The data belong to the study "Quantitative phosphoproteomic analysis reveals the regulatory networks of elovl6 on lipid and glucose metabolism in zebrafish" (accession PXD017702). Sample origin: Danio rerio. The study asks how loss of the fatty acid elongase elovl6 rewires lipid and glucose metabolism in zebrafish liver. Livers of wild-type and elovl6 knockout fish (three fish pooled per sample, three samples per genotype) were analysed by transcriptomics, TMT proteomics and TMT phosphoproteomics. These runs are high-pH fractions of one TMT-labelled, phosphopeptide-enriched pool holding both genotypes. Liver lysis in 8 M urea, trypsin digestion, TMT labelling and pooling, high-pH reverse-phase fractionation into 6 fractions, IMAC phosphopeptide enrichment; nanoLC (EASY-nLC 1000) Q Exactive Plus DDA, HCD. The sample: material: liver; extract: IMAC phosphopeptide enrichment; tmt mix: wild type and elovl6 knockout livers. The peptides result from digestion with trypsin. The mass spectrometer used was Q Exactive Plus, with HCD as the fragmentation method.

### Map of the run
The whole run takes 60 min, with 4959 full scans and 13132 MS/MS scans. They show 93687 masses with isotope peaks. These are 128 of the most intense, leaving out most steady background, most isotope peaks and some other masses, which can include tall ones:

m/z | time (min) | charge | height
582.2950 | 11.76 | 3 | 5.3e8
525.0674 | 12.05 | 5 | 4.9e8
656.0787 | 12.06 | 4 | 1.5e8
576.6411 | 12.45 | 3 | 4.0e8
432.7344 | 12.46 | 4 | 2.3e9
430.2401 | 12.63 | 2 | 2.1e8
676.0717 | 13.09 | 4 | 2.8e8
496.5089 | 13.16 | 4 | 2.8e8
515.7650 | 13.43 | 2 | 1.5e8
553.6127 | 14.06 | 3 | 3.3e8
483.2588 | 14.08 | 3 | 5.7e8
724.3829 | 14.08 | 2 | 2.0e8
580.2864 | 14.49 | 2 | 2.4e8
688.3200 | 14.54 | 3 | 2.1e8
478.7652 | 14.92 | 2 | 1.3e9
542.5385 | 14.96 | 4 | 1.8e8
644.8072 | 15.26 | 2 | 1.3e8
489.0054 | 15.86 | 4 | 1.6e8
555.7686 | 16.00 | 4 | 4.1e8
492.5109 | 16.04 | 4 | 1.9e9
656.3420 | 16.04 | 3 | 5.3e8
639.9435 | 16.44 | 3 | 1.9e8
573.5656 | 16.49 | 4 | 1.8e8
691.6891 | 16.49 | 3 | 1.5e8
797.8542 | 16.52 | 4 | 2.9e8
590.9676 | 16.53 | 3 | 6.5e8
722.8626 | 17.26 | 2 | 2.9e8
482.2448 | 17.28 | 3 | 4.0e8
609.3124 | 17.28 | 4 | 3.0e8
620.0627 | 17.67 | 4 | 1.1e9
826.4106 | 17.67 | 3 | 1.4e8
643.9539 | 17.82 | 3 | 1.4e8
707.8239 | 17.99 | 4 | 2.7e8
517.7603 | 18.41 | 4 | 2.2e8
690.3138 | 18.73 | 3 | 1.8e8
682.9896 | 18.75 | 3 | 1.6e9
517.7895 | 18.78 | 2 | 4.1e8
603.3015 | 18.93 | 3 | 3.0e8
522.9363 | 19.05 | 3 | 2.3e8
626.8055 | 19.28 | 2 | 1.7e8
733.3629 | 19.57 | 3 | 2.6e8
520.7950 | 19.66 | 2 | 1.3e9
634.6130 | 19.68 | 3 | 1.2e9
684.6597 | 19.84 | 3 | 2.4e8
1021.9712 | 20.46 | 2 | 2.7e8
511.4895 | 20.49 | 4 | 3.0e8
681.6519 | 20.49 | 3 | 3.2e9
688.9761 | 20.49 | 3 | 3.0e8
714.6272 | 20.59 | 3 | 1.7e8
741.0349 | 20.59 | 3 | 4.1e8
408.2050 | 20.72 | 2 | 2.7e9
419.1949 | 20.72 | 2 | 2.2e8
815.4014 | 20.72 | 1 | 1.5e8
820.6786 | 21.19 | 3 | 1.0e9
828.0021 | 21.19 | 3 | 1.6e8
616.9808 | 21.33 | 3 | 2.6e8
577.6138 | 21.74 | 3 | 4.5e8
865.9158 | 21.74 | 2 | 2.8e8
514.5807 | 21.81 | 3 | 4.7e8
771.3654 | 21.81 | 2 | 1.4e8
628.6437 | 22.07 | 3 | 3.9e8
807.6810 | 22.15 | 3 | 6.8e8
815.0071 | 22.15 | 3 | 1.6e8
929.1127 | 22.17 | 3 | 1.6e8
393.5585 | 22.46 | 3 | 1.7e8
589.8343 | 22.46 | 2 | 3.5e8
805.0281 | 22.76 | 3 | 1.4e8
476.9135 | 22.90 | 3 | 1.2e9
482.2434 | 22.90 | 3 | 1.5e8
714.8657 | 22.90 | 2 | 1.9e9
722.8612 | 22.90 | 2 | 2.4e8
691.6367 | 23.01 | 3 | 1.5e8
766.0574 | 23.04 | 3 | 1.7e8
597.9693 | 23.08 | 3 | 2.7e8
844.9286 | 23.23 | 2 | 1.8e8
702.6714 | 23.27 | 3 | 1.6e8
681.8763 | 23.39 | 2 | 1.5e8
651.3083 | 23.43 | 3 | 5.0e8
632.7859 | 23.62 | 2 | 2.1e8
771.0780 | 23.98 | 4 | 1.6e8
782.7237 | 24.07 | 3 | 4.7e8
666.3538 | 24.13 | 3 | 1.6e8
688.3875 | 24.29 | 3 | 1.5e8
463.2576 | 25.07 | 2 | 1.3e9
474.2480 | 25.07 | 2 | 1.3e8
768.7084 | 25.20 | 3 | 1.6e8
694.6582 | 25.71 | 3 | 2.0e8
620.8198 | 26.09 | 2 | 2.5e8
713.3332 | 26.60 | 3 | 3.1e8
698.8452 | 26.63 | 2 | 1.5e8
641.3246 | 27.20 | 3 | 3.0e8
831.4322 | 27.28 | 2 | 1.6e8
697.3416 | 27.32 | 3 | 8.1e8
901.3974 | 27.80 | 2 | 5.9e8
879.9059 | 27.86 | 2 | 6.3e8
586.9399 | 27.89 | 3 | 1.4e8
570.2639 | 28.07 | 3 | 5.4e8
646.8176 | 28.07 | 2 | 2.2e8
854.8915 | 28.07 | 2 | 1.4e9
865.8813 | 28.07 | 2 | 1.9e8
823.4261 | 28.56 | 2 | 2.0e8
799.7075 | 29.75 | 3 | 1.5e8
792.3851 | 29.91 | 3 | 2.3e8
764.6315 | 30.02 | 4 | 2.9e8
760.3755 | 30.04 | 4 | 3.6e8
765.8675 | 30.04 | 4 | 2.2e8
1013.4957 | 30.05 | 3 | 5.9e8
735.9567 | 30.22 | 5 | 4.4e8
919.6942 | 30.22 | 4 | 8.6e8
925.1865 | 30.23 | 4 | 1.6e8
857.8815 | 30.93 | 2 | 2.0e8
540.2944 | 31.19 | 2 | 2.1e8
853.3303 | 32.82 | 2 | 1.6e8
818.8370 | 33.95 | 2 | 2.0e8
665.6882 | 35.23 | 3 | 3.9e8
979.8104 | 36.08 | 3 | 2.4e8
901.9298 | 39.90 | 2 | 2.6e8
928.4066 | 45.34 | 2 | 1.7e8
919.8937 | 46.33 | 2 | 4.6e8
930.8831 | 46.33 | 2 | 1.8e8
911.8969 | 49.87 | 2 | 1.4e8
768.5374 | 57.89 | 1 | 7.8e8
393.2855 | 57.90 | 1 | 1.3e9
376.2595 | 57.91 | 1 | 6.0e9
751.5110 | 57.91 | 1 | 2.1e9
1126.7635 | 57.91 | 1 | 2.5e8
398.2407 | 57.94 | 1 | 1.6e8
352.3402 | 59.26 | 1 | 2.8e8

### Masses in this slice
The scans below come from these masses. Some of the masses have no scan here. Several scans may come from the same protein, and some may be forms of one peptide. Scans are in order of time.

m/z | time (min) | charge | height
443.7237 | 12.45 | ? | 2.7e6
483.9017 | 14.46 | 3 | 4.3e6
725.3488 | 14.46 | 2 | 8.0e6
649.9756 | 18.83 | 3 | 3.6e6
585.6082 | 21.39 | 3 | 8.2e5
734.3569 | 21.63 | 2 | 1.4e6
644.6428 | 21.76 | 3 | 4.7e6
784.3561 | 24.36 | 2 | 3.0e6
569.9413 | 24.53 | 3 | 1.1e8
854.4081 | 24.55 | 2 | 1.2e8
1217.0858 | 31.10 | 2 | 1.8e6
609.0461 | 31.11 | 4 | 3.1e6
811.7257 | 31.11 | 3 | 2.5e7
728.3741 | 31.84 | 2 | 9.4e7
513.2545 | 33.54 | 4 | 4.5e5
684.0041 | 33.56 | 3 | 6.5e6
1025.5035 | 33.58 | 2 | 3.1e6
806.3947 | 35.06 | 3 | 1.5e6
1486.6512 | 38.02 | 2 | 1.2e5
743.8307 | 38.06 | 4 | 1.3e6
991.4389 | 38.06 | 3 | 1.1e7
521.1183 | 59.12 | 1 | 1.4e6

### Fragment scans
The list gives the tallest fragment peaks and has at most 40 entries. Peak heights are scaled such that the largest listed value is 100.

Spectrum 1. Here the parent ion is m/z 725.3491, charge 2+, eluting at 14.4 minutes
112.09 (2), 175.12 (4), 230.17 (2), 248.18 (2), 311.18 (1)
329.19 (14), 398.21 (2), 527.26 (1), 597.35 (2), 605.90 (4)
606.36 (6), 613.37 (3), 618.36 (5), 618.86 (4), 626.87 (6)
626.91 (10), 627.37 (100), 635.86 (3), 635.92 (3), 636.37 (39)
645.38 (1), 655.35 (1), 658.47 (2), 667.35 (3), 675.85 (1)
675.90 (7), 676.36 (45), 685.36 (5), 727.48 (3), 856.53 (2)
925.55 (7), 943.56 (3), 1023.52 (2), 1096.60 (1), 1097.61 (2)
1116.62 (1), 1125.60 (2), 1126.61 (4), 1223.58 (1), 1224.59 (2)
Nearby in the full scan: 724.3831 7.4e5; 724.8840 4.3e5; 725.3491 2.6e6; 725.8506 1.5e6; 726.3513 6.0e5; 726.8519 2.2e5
Leading candidate: (tmt)-AK(tmt)S(ph)ES(ph)PGR, 99%
Source protein: Zinc finger and BTB domain-containing 37 (zbtb37, Q1LV62)
Fragment annotation: 112.09 -> R-NH3 immonium | 175.12 -> y1 | 230.17 -> tag ion | 311.18 -> y3-H2O | 329.19 -> y3 | 398.21 -> y4-H3PO4 | 527.26 -> y5-H3PO4 | 658.47 -> b2 | 676.36 -> parent-H3PO4(2+) | 727.48 -> b3-H3PO4 | 856.53 -> b4-H3PO4 | 1023.52 -> b5-H3PO4

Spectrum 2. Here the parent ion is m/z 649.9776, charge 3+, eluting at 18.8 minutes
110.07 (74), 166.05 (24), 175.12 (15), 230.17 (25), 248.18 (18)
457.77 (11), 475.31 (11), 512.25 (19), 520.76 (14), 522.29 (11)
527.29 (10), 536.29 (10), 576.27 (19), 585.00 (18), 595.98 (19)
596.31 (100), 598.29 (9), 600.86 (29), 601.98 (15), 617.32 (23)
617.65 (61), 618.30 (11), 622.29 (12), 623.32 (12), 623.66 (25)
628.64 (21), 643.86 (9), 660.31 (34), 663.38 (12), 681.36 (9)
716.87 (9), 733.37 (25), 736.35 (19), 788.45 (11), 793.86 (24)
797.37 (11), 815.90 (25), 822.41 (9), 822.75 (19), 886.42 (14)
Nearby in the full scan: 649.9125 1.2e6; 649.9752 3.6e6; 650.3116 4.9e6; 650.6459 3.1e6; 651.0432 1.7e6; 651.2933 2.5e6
Leading candidate: (tmt)-S(ph)LYVNHQHPSGPM(ox)R, 75%; or (tmt)-SLY(ph)VNHQHPSGPM(ox)R, 10%
Source protein: Cyclin Y (ccny, E7F3H3)
Fragment annotation (top candidate): 110.07 -> H immonium | 175.12 -> y1 | 230.17 -> tag ion | 512.25 -> b6(2+) | 527.29 -> b7-H3PO4(2+) | 576.27 -> b7(2+) | 596.31 -> y6-CH4SO | 617.32 -> parent-H3PO4(3+) | 628.64 -> parent-CH4SO(3+) | 660.31 -> y6 | 733.37 -> y7-CH4SO | 788.45 -> b5-H3PO4 | 797.37 -> y7 | 886.42 -> b5

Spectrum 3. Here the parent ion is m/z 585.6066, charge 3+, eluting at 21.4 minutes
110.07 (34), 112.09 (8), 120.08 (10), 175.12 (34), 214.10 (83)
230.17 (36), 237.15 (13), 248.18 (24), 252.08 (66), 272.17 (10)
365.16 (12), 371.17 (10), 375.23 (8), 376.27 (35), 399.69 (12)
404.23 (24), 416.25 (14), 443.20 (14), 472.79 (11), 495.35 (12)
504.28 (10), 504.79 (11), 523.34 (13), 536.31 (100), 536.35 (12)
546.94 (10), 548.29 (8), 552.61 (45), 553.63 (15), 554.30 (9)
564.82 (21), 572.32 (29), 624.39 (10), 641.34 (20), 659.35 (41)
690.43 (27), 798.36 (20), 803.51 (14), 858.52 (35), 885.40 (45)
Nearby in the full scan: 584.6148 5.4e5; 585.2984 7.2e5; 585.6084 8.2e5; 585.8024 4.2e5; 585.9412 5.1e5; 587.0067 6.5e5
Leading candidate: (tmt)-SSPASLSGS(ph)C(cam)HSLR, 90%; or (tmt)-SSPASLSGSC(cam)HS(ph)LR, 10%
Source protein: Early endosome antigen 1 (si:ch73-95l15.5, E7F6F8)
Fragment annotation (top candidate): 110.07 -> H immonium | 112.09 -> R-NH3 immonium | 175.12 -> y1 | 230.17 -> tag ion | 371.17 -> y6-H3PO4(2+) | 375.23 -> y3 | 399.69 -> y7-H3PO4(2+) | 404.23 -> b2 | 443.20 -> y8-H3PO4(2+) | 572.32 -> b4 | 641.34 -> b5-H2O | 659.35 -> b5 | 798.36 -> y7-H3PO4 | 885.40 -> y8-H3PO4

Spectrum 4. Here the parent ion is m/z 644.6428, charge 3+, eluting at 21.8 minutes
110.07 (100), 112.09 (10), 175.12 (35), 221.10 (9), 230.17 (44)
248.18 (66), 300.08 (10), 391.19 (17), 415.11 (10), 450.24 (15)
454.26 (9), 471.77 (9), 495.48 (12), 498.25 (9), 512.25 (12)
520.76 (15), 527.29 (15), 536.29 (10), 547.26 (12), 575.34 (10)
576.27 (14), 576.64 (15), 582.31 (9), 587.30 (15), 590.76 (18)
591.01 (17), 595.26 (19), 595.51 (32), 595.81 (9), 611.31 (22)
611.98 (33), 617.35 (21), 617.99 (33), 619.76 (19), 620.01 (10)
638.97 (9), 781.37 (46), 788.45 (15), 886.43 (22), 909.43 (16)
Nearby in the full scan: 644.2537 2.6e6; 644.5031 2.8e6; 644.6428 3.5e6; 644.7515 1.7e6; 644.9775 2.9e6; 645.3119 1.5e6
Leading candidate: (tmt)-S(ph)LYVNHQHPSGPMR, 99%
Source protein: Cyclin Y (ccny, E7F3H3)
Fragment annotation: 110.07 -> H immonium | 112.09 -> R-NH3 immonium | 175.12 -> y1 | 230.17 -> tag ion | 391.19 -> y7(2+) | 512.25 -> b6(2+) | 527.29 -> b7-H3PO4(2+) | 547.26 -> y5 | 575.34 -> b3-H3PO4 | 576.27 -> b7(2+) | 595.81 -> b8-H3PO4(2+) | 611.98 -> parent-H3PO4(3+) | 638.97 -> parent-NH3(3+) | 781.37 -> y7 | 788.45 -> b5-H3PO4 | 886.43 -> b5 | 909.43 -> y8

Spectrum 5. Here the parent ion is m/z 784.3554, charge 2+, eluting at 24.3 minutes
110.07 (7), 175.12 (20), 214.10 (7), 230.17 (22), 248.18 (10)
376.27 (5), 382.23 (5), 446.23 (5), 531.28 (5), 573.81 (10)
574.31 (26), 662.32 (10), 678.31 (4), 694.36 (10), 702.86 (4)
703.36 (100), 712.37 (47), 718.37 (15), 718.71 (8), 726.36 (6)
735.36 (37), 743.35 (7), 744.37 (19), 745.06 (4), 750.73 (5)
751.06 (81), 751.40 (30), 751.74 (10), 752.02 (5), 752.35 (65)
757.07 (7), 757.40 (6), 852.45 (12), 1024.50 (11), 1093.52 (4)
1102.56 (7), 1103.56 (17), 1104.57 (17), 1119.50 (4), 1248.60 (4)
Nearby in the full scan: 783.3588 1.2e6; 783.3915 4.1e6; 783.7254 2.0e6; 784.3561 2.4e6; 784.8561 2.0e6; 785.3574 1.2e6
Leading candidate: (tmt)-M(ox)S(ph)GDYVSSAAVR, 90%
Source protein: Cordon-bleu protein-like 1b (cobll1b, A0A8M6Z2T6)
Fragment annotation: 175.12 -> y1 | 230.17 -> tag ion | 446.23 -> b2-H3PO4 | 735.36 -> parent-H3PO4(2+) | 752.35 -> parent-CH4SO(2+) | 852.45 -> y8 | 1024.50 -> y10 | 1093.52 -> y11-H3PO4

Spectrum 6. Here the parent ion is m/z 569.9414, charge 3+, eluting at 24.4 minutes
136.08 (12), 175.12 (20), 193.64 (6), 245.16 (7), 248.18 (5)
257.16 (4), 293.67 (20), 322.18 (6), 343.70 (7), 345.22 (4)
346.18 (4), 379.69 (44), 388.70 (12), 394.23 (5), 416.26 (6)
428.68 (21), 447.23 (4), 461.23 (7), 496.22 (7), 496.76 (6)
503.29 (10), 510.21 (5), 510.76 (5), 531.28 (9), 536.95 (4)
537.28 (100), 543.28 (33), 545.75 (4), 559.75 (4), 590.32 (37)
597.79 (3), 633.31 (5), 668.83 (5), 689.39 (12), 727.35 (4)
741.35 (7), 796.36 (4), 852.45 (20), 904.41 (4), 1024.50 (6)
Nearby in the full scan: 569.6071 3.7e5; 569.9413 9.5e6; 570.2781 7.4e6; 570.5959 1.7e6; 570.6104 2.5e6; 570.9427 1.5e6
Against scan 5, the neutral mass is about 140.11 Da heavier. The peaks in common include that scan's y1, y8 and y10.
Leading candidate: (tmt)-RMS(ph)GDYVSSAAVR, 99%
Source protein: Cordon-bleu protein-like 1b (cobll1b, A0A8M6Z2T6)
Fragment annotation: 136.08 -> Y immonium | 175.12 -> y1 | 193.64 -> b1(2+) | 257.16 -> y2-NH3 | 293.67 -> b3-H3PO4(2+) | 322.18 -> b4-H3PO4(2+) | 345.22 -> y3 | 379.69 -> b5-H3PO4(2+) | 416.26 -> y4 | 428.68 -> b5(2+) | 461.23 -> b6-H3PO4(2+) | 503.29 -> y5 | 510.21 -> b6(2+) | 510.76 -> b7-H3PO4(2+) | 537.28 -> parent-H3PO4(3+) | 559.75 -> b7(2+) | 590.32 -> y6 | 597.79 -> b9-H3PO4(2+) | 633.31 -> b10-H3PO4(2+) | 668.83 -> b11-H3PO4(2+) | 689.39 -> y7 | 852.45 -> y8 | 1024.50 -> y10

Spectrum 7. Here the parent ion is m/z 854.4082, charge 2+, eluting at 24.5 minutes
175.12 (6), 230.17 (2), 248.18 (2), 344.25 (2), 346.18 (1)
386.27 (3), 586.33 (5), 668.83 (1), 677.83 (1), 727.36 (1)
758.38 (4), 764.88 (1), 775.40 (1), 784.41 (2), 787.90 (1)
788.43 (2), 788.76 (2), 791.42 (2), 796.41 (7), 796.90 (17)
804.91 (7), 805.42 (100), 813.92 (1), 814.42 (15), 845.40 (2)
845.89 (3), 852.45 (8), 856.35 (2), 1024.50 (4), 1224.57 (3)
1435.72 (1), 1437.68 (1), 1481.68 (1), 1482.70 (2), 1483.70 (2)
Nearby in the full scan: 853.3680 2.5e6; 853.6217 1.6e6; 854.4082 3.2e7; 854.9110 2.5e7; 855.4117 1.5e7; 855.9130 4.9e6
The same neutral mass as scan 6, at another charge and at about the same time. Recurring here: that scan's y1, y8 and y10.
Leading candidate: (tmt)-RMS(ph)GDYVSSAAVR, 90%
Source protein: Cordon-bleu protein-like 1b (cobll1b, A0A8M6Z2T6)
Fragment annotation: 175.12 -> y1 | 386.27 -> b1 | 586.33 -> b3-H3PO4 | 668.83 -> b11-H3PO4(2+) | 758.38 -> b5-H3PO4 | 805.42 -> parent-H3PO4(2+) | 845.40 -> parent-H2O(2+) | 845.89 -> parent-NH3(2+) | 852.45 -> y8 | 856.35 -> b5 | 1024.50 -> y10 | 1224.57 -> y12-H3PO4 | 1435.72 -> b12-H3PO4

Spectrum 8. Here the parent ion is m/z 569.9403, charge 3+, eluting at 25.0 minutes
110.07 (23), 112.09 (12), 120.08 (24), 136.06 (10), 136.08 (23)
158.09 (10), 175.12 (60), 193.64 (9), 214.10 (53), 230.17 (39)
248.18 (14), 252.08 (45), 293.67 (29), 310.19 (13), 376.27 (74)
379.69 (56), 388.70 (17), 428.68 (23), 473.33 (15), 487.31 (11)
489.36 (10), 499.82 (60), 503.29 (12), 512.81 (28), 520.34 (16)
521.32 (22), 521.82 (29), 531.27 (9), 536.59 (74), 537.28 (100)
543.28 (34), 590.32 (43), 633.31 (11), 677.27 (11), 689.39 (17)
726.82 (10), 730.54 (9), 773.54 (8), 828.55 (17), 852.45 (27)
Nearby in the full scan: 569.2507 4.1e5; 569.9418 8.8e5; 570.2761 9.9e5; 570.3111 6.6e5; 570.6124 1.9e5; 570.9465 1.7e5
Same precursor as scan 6. The peaks in common include scan 6's b1(2+), b5(2+), y1, y5, y6, y7 and y8.
Leading candidate: (tmt)-RMS(ph)GDYVSSAAVR, 99%
Source protein: Cordon-bleu protein-like 1b (cobll1b, A0A8M6Z2T6)
Fragment annotation: 112.09 -> R-NH3 immonium | 136.08 -> Y immonium | 158.09 -> y1-NH3 | 175.12 -> y1 | 193.64 -> b1(2+) | 230.17 -> tag ion | 293.67 -> b3-H3PO4(2+) | 379.69 -> b5-H3PO4(2+) | 428.68 -> b5(2+) | 503.29 -> y5 | 537.28 -> parent-H3PO4(3+) | 590.32 -> y6 | 633.31 -> b10-H3PO4(2+) | 689.39 -> y7 | 852.45 -> y8

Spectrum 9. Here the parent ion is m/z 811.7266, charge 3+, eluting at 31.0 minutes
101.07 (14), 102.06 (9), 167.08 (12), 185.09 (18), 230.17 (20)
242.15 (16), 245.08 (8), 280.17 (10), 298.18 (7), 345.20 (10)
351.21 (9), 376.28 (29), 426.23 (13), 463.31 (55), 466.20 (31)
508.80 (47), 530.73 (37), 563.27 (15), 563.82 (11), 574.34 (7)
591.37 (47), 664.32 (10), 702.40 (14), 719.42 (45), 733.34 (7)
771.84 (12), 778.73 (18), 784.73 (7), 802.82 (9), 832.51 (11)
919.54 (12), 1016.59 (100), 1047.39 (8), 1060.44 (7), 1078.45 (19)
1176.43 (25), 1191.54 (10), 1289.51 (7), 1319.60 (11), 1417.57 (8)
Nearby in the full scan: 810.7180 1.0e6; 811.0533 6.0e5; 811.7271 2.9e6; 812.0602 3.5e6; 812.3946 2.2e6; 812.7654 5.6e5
Leading candidate: (tmt)-DM(ox)ATS(ph)TDELQPSIQQSK(tmt), 85%; or (tmt)-DM(ox)ATST(ph)DELQPSIQQSK(tmt), 10%
Source protein: Cordon-bleu protein-like 1b (cobll1b, A0A8M6Z2T6)
Fragment annotation (top candidate): 101.07 -> Q immonium | 102.06 -> E immonium | 167.08 -> internal PS-H2O | 185.09 -> internal PS | 230.17 -> tag ion | 242.15 -> internal LQ | 245.08 -> internal DE | 280.17 -> internal PSI-H2O | 298.18 -> internal PSI | 345.20 -> b1 | 351.21 -> y4-H2O(2+) | 376.28 -> y1 | 426.23 -> internal LQPS | 463.31 -> y2 | 508.80 -> y7(2+) | 563.27 -> b3 | 563.82 -> y8-H2O(2+) | 574.34 -> y3-NH3 | 591.37 -> y3 | 664.32 -> b4 | 702.40 -> y4-NH3 | 719.42 -> y4 | 733.34 -> b5-H3PO4 | 832.51 -> y5 | 919.54 -> y6 | 1016.59 -> y7 | 1047.39 -> b7 | 1078.45 -> b8-H3PO4 | 1176.43 -> b8 | 1191.54 -> b9-H3PO4 | 1289.51 -> b9 | 1319.60 -> b10-H3PO4 | 1417.57 -> b10

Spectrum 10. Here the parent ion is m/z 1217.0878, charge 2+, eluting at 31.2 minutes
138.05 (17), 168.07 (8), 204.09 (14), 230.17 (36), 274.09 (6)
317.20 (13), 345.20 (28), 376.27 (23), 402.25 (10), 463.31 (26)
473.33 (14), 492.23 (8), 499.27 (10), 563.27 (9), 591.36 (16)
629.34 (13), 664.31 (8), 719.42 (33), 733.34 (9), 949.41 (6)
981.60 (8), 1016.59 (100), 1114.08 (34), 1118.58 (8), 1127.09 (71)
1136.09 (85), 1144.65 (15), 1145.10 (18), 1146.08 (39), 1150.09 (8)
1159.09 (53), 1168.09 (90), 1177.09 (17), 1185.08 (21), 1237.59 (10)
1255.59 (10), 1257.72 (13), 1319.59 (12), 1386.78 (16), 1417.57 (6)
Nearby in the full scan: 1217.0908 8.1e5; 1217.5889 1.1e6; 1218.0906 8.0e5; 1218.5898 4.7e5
Same neutral mass as scan 9, at another charge and at about the same time. Recurring here: that scan's b3, b4, b10, y1, y2, y3, y4 and y7.
Leading candidate: (tmt)-DM(ox)ATS(ph)TDELQPSIQQSK(tmt), 85%; or (tmt)-DM(ox)ATST(ph)DELQPSIQQSK(tmt), 15%
Source protein: Cordon-bleu protein-like 1b (cobll1b, A0A8M6Z2T6)
Fragment annotation (top candidate): 230.17 -> tag ion | 317.20 -> a1 | 345.20 -> b1 | 376.27 -> y1 | 463.31 -> y2 | 492.23 -> b2 | 499.27 -> b3-CH4SO | 563.27 -> b3 | 591.36 -> y3 | 664.31 -> b4 | 719.42 -> y4 | 733.34 -> b5-H3PO4 | 949.41 -> b7-H3PO4 | 1016.59 -> y7 | 1144.65 -> y8 | 1168.09 -> parent-H3PO4(2+) | 1185.08 -> parent-CH4SO(2+) | 1257.72 -> y9 | 1319.59 -> b10-H3PO4 | 1386.78 -> y10 | 1417.57 -> b10

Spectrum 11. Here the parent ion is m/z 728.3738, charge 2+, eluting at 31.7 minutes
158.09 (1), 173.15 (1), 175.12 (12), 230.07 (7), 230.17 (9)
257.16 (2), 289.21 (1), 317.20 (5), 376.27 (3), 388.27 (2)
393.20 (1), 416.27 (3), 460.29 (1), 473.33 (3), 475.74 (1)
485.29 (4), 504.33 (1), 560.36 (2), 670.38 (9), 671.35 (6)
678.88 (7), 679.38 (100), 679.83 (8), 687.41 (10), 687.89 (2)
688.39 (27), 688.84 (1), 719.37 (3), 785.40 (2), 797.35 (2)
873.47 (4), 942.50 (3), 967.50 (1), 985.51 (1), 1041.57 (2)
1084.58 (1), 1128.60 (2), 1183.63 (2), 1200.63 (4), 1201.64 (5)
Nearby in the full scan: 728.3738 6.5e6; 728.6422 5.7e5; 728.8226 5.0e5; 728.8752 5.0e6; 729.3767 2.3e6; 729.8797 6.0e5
Leading candidate: (tmt)-SVS(ph)ADNLSVVR, 99%
Source protein: Cyclin Y (ccny, E7F3H3)
Fragment annotation: 158.09 -> y1-NH3 | 175.12 -> y1 | 230.07 -> internal DN | 230.17 -> tag ion | 257.16 -> y2-NH3 | 289.21 -> a1 | 317.20 -> b1 | 388.27 -> a2 | 416.27 -> b2 | 460.29 -> y4 | 485.29 -> b3-H3PO4 | 671.35 -> b5-H3PO4 | 679.38 -> parent-H3PO4(2+) | 687.41 -> y6 | 719.37 -> parent-H2O(2+) | 785.40 -> b6-H3PO4 | 873.47 -> y8 | 942.50 -> y9-H3PO4 | 985.51 -> b8-H3PO4 | 1041.57 -> y10-H3PO4 | 1084.58 -> b9-H3PO4

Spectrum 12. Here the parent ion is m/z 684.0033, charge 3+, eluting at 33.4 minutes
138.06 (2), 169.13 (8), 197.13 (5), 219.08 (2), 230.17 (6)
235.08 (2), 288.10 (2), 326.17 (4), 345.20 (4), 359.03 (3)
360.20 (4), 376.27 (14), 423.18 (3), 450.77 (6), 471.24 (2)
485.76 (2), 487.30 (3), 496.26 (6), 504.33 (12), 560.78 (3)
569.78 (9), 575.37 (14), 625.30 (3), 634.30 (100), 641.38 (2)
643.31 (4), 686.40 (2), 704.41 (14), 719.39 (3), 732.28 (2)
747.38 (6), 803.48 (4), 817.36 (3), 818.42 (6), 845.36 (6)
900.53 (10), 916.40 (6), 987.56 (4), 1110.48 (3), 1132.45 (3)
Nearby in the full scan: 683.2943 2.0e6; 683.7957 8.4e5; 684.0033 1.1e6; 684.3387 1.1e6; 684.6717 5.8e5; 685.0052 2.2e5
Leading candidate: (tmt)-N(deam)GS(ph)YIAM(ox)SPVEAQK(tmt), 90%
Source protein: Lysosome membrane protein 2a (scarb2a, Q8JGR8)
Fragment annotation: 219.08 -> internal AM(ox) | 230.17 -> tag ion | 235.08 -> internal M(ox)S | 326.17 -> internal PVE | 345.20 -> b1 | 376.27 -> y1 | 450.77 -> y6(2+) | 471.24 -> b3-H3PO4 | 487.30 -> y2-NH3 | 504.33 -> y2 | 575.37 -> y3 | 634.30 -> b4-H3PO4 | 686.40 -> y4-H2O | 704.41 -> y4 | 732.28 -> b4 | 747.38 -> b5-H3PO4 | 803.48 -> y5 | 817.36 -> a5 | 818.42 -> b6-H3PO4 | 845.36 -> b5 | 900.53 -> y6 | 916.40 -> b6 | 987.56 -> y7 | 1132.45 -> b8-H2O

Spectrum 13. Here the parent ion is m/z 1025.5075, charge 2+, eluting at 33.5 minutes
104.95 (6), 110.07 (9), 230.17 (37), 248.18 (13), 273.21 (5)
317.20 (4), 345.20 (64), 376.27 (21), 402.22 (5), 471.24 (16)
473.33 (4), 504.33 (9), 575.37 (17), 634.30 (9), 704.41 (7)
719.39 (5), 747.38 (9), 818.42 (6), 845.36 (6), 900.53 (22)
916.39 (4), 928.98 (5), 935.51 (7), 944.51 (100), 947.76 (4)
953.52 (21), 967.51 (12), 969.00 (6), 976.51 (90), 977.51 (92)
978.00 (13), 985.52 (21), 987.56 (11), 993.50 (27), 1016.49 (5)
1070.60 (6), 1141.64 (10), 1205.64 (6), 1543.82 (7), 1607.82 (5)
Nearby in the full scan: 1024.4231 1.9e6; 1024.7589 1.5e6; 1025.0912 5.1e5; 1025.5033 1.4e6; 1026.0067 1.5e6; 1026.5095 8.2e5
The same neutral mass as scan 12, in a different charge state and at about the same time. Recurring here: that scan's b5, b6, y1, y2, y3, y4, y6 and y7.
Leading candidate: (tmt)-N(deam)GS(ph)YIAM(ox)SPVEAQK(tmt), 90%
Source protein: Lysosome membrane protein 2a (scarb2a, Q8JGR8)
Fragment annotation: 230.17 -> tag ion | 317.20 -> a1 | 345.20 -> b1 | 376.27 -> y1 | 402.22 -> b2 | 471.24 -> b3-H3PO4 | 504.33 -> y2 | 575.37 -> y3 | 634.30 -> b4-H3PO4 | 704.41 -> y4 | 747.38 -> b5-H3PO4 | 818.42 -> b6-H3PO4 | 845.36 -> b5 | 900.53 -> y6 | 916.39 -> b6 | 976.51 -> parent-H3PO4(2+) | 987.56 -> y7 | 993.50 -> parent-CH4SO(2+) | 1016.49 -> parent-H2O(2+) | 1070.60 -> y8-CH4SO | 1141.64 -> y9-CH4SO | 1205.64 -> y9 | 1607.82 -> y13-H3PO4

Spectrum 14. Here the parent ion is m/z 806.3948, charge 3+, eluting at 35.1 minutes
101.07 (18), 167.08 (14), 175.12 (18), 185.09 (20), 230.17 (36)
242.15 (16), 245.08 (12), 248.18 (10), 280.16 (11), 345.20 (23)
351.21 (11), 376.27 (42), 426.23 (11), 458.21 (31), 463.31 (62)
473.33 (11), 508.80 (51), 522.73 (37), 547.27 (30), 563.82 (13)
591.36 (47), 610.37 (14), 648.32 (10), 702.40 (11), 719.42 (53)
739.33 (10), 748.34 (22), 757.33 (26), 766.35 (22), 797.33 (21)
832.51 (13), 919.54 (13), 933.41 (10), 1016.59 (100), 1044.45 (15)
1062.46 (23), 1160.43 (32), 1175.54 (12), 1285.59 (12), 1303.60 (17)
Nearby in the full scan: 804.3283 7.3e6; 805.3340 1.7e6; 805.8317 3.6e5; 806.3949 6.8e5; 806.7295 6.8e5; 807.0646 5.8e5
Compared with scan 9, this peptide measures about 16.00 Da lighter. Recurring here: that scan's y1, y2, y3, y4, y5, y6, y7 and y7(2+). Shifted by that mass: that scan's b3 to 547.27, b4 to 648.32, b8 to 1160.43.
Leading candidate: (tmt)-DMATS(ph)TDELQPSIQQSK(tmt), 80%; or (tmt)-DMATST(ph)DELQPSIQQSK(tmt), 15%
Source protein: Cordon-bleu protein-like 1b (cobll1b, A0A8M6Z2T6)
Fragment annotation (top candidate): 101.07 -> Q immonium | 167.08 -> internal PS-H2O | 185.09 -> internal PS | 230.17 -> tag ion | 242.15 -> internal LQ | 245.08 -> internal DE | 345.20 -> b1 | 351.21 -> y4-H2O(2+) | 376.27 -> y1 | 426.23 -> internal LQPS | 463.31 -> y2 | 508.80 -> y7(2+) | 547.27 -> b3 | 563.82 -> y8-H2O(2+) | 591.36 -> y3 | 648.32 -> b4 | 702.40 -> y4-NH3 | 719.42 -> y4 | 832.51 -> y5 | 919.54 -> y6 | 933.41 -> b7-H3PO4 | 1016.59 -> y7 | 1062.46 -> b8-H3PO4 | 1160.43 -> b8 | 1175.54 -> b9-H3PO4 | 1303.60 -> b10-H3PO4

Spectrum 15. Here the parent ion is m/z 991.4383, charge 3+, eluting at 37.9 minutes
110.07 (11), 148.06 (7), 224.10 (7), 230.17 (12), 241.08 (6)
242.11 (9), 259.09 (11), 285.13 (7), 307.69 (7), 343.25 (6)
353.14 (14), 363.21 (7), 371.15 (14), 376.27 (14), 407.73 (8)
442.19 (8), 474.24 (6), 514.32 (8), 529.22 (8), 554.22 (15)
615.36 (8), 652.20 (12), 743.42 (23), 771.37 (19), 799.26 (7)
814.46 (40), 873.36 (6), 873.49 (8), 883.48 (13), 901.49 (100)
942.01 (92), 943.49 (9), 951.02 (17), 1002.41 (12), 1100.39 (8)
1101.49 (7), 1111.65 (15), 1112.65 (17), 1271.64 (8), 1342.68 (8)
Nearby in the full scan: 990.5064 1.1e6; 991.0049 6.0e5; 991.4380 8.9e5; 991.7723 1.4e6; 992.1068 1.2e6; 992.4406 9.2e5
Leading candidate: (tmt)-IGNTQASPGSEASSQEVSDVFHS(ph)AEE, 99%
Source protein: Cordon-bleu protein-like 1b (cobll1b, A0A8M6Z2T6)
Fragment annotation: 110.07 -> H immonium | 148.06 -> y1 | 224.10 -> internal SPG-H2O | 230.17 -> tag ion | 242.11 -> internal SPG | 259.09 -> y2-H2O | 285.13 -> internal FH | 343.25 -> b1 | 371.15 -> internal PGSE | 442.19 -> internal PGSEA | 514.32 -> b3 | 529.22 -> internal PGSEAS | 554.22 -> y5-H3PO4 | 615.36 -> b4 | 652.20 -> y5 | 743.42 -> b5 | 799.26 -> y6 | 814.46 -> b6 | 873.49 -> a7 | 883.48 -> b7-H2O | 901.49 -> b7 | 1002.41 -> y9-H3PO4 | 1100.39 -> y9 | 1101.49 -> y10-H3PO4 | 1271.64 -> b11 | 1342.68 -> b12

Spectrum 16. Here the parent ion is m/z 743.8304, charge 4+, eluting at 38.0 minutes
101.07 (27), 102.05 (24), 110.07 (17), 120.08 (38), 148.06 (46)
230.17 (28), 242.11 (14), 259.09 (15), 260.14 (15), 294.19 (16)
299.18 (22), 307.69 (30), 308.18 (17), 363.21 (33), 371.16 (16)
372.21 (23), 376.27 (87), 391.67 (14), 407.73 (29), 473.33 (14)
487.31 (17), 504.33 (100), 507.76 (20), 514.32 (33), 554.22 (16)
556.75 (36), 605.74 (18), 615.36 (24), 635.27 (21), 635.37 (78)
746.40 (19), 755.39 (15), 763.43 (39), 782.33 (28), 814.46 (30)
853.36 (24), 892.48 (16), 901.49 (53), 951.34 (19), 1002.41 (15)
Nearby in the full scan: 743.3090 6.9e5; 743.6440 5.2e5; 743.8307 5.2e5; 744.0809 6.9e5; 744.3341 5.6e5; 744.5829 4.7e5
The same neutral mass as scan 15, in a different charge state and at about the same time. Shared peaks include that scan's b3, b4, b6, b7 and y1.
Leading candidate: (tmt)-IGNTQASPGSEASSQEVSDVFHS(ph)AEE, 75%; or (tmt)-IGNTQASPGSEASSQEVS(ph)DVFHSAEE, 10%
Source protein: Cordon-bleu protein-like 1b (cobll1b, A0A8M6Z2T6)
Fragment annotation (top candidate): 101.07 -> Q immonium | 102.05 -> E immonium | 110.07 -> H immonium | 120.08 -> F immonium | 148.06 -> y1 | 230.17 -> tag ion | 242.11 -> internal SPG | 259.09 -> y2-H2O | 371.16 -> internal PGSE | 514.32 -> b3 | 554.22 -> y5-H3PO4 | 615.36 -> b4 | 814.46 -> b6 | 901.49 -> b7 | 1002.41 -> y9-H3PO4

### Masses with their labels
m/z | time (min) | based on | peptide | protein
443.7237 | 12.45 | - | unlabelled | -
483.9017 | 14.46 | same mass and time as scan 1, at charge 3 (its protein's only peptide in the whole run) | (tmt)-AK(tmt)S(ph)ES(ph)PGR | zbtb37 (rests on one peptide)
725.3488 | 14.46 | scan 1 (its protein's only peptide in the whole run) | (tmt)-AK(tmt)S(ph)ES(ph)PGR | zbtb37 (rests on one peptide)
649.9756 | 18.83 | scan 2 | (tmt)-S(ph)LYVNHQHPSGPM(ox)R (site uncertain) | ccny
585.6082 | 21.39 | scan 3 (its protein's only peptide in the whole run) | (tmt)-SSPASLSGS(ph)C(cam)HSLR (site uncertain) | si:ch73-95l15.5 (rests on one peptide)
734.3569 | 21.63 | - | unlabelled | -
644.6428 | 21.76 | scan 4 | (tmt)-S(ph)LYVNHQHPSGPMR | ccny
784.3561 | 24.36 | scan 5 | (tmt)-M(ox)S(ph)GDYVSSAAVR | cobll1b
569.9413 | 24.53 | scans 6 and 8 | (tmt)-RMS(ph)GDYVSSAAVR | cobll1b
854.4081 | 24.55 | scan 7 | (tmt)-RMS(ph)GDYVSSAAVR | cobll1b
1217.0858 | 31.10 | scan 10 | (tmt)-DM(ox)ATS(ph)TDELQPSIQQSK(tmt) (site uncertain) | cobll1b
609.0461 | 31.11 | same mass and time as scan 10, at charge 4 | (tmt)-DM(ox)ATS(ph)TDELQPSIQQSK(tmt) (site uncertain) | cobll1b
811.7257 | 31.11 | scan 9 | (tmt)-DM(ox)ATS(ph)TDELQPSIQQSK(tmt) (site uncertain) | cobll1b
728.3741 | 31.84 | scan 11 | (tmt)-SVS(ph)ADNLSVVR | ccny
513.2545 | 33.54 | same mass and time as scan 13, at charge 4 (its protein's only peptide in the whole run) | (tmt)-N(deam)GS(ph)YIAM(ox)SPVEAQK(tmt) | scarb2a (rests on one peptide)
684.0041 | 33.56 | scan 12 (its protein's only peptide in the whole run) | (tmt)-N(deam)GS(ph)YIAM(ox)SPVEAQK(tmt) | scarb2a (rests on one peptide)
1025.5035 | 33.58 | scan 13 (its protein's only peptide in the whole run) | (tmt)-N(deam)GS(ph)YIAM(ox)SPVEAQK(tmt) | scarb2a (rests on one peptide)
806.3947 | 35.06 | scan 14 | (tmt)-DMATS(ph)TDELQPSIQQSK(tmt) (site uncertain) | cobll1b
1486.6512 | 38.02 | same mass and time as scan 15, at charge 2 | (tmt)-IGNTQASPGSEASSQEVSDVFHS(ph)AEE | cobll1b
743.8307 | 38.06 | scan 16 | (tmt)-IGNTQASPGSEASSQEVSDVFHS(ph)AEE (site uncertain) | cobll1b
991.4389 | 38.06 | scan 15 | (tmt)-IGNTQASPGSEASSQEVSDVFHS(ph)AEE | cobll1b
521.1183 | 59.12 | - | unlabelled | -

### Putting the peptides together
- Scans 2, 4 and 11: 2 peptides of Cyclin Y (ccny, E7F3H3). These scans cover residues 90-103 and 332-342 of its 349 residues.
- Scans 5, 6, 7, 8, 9, 10, 14, 15 and 16: 4 peptides of Cordon-bleu protein-like 1b (cobll1b, A0A8M6Z2T6). These scans cover residues 631-647, 864-876 and 1064-1089 of its 1089 residues.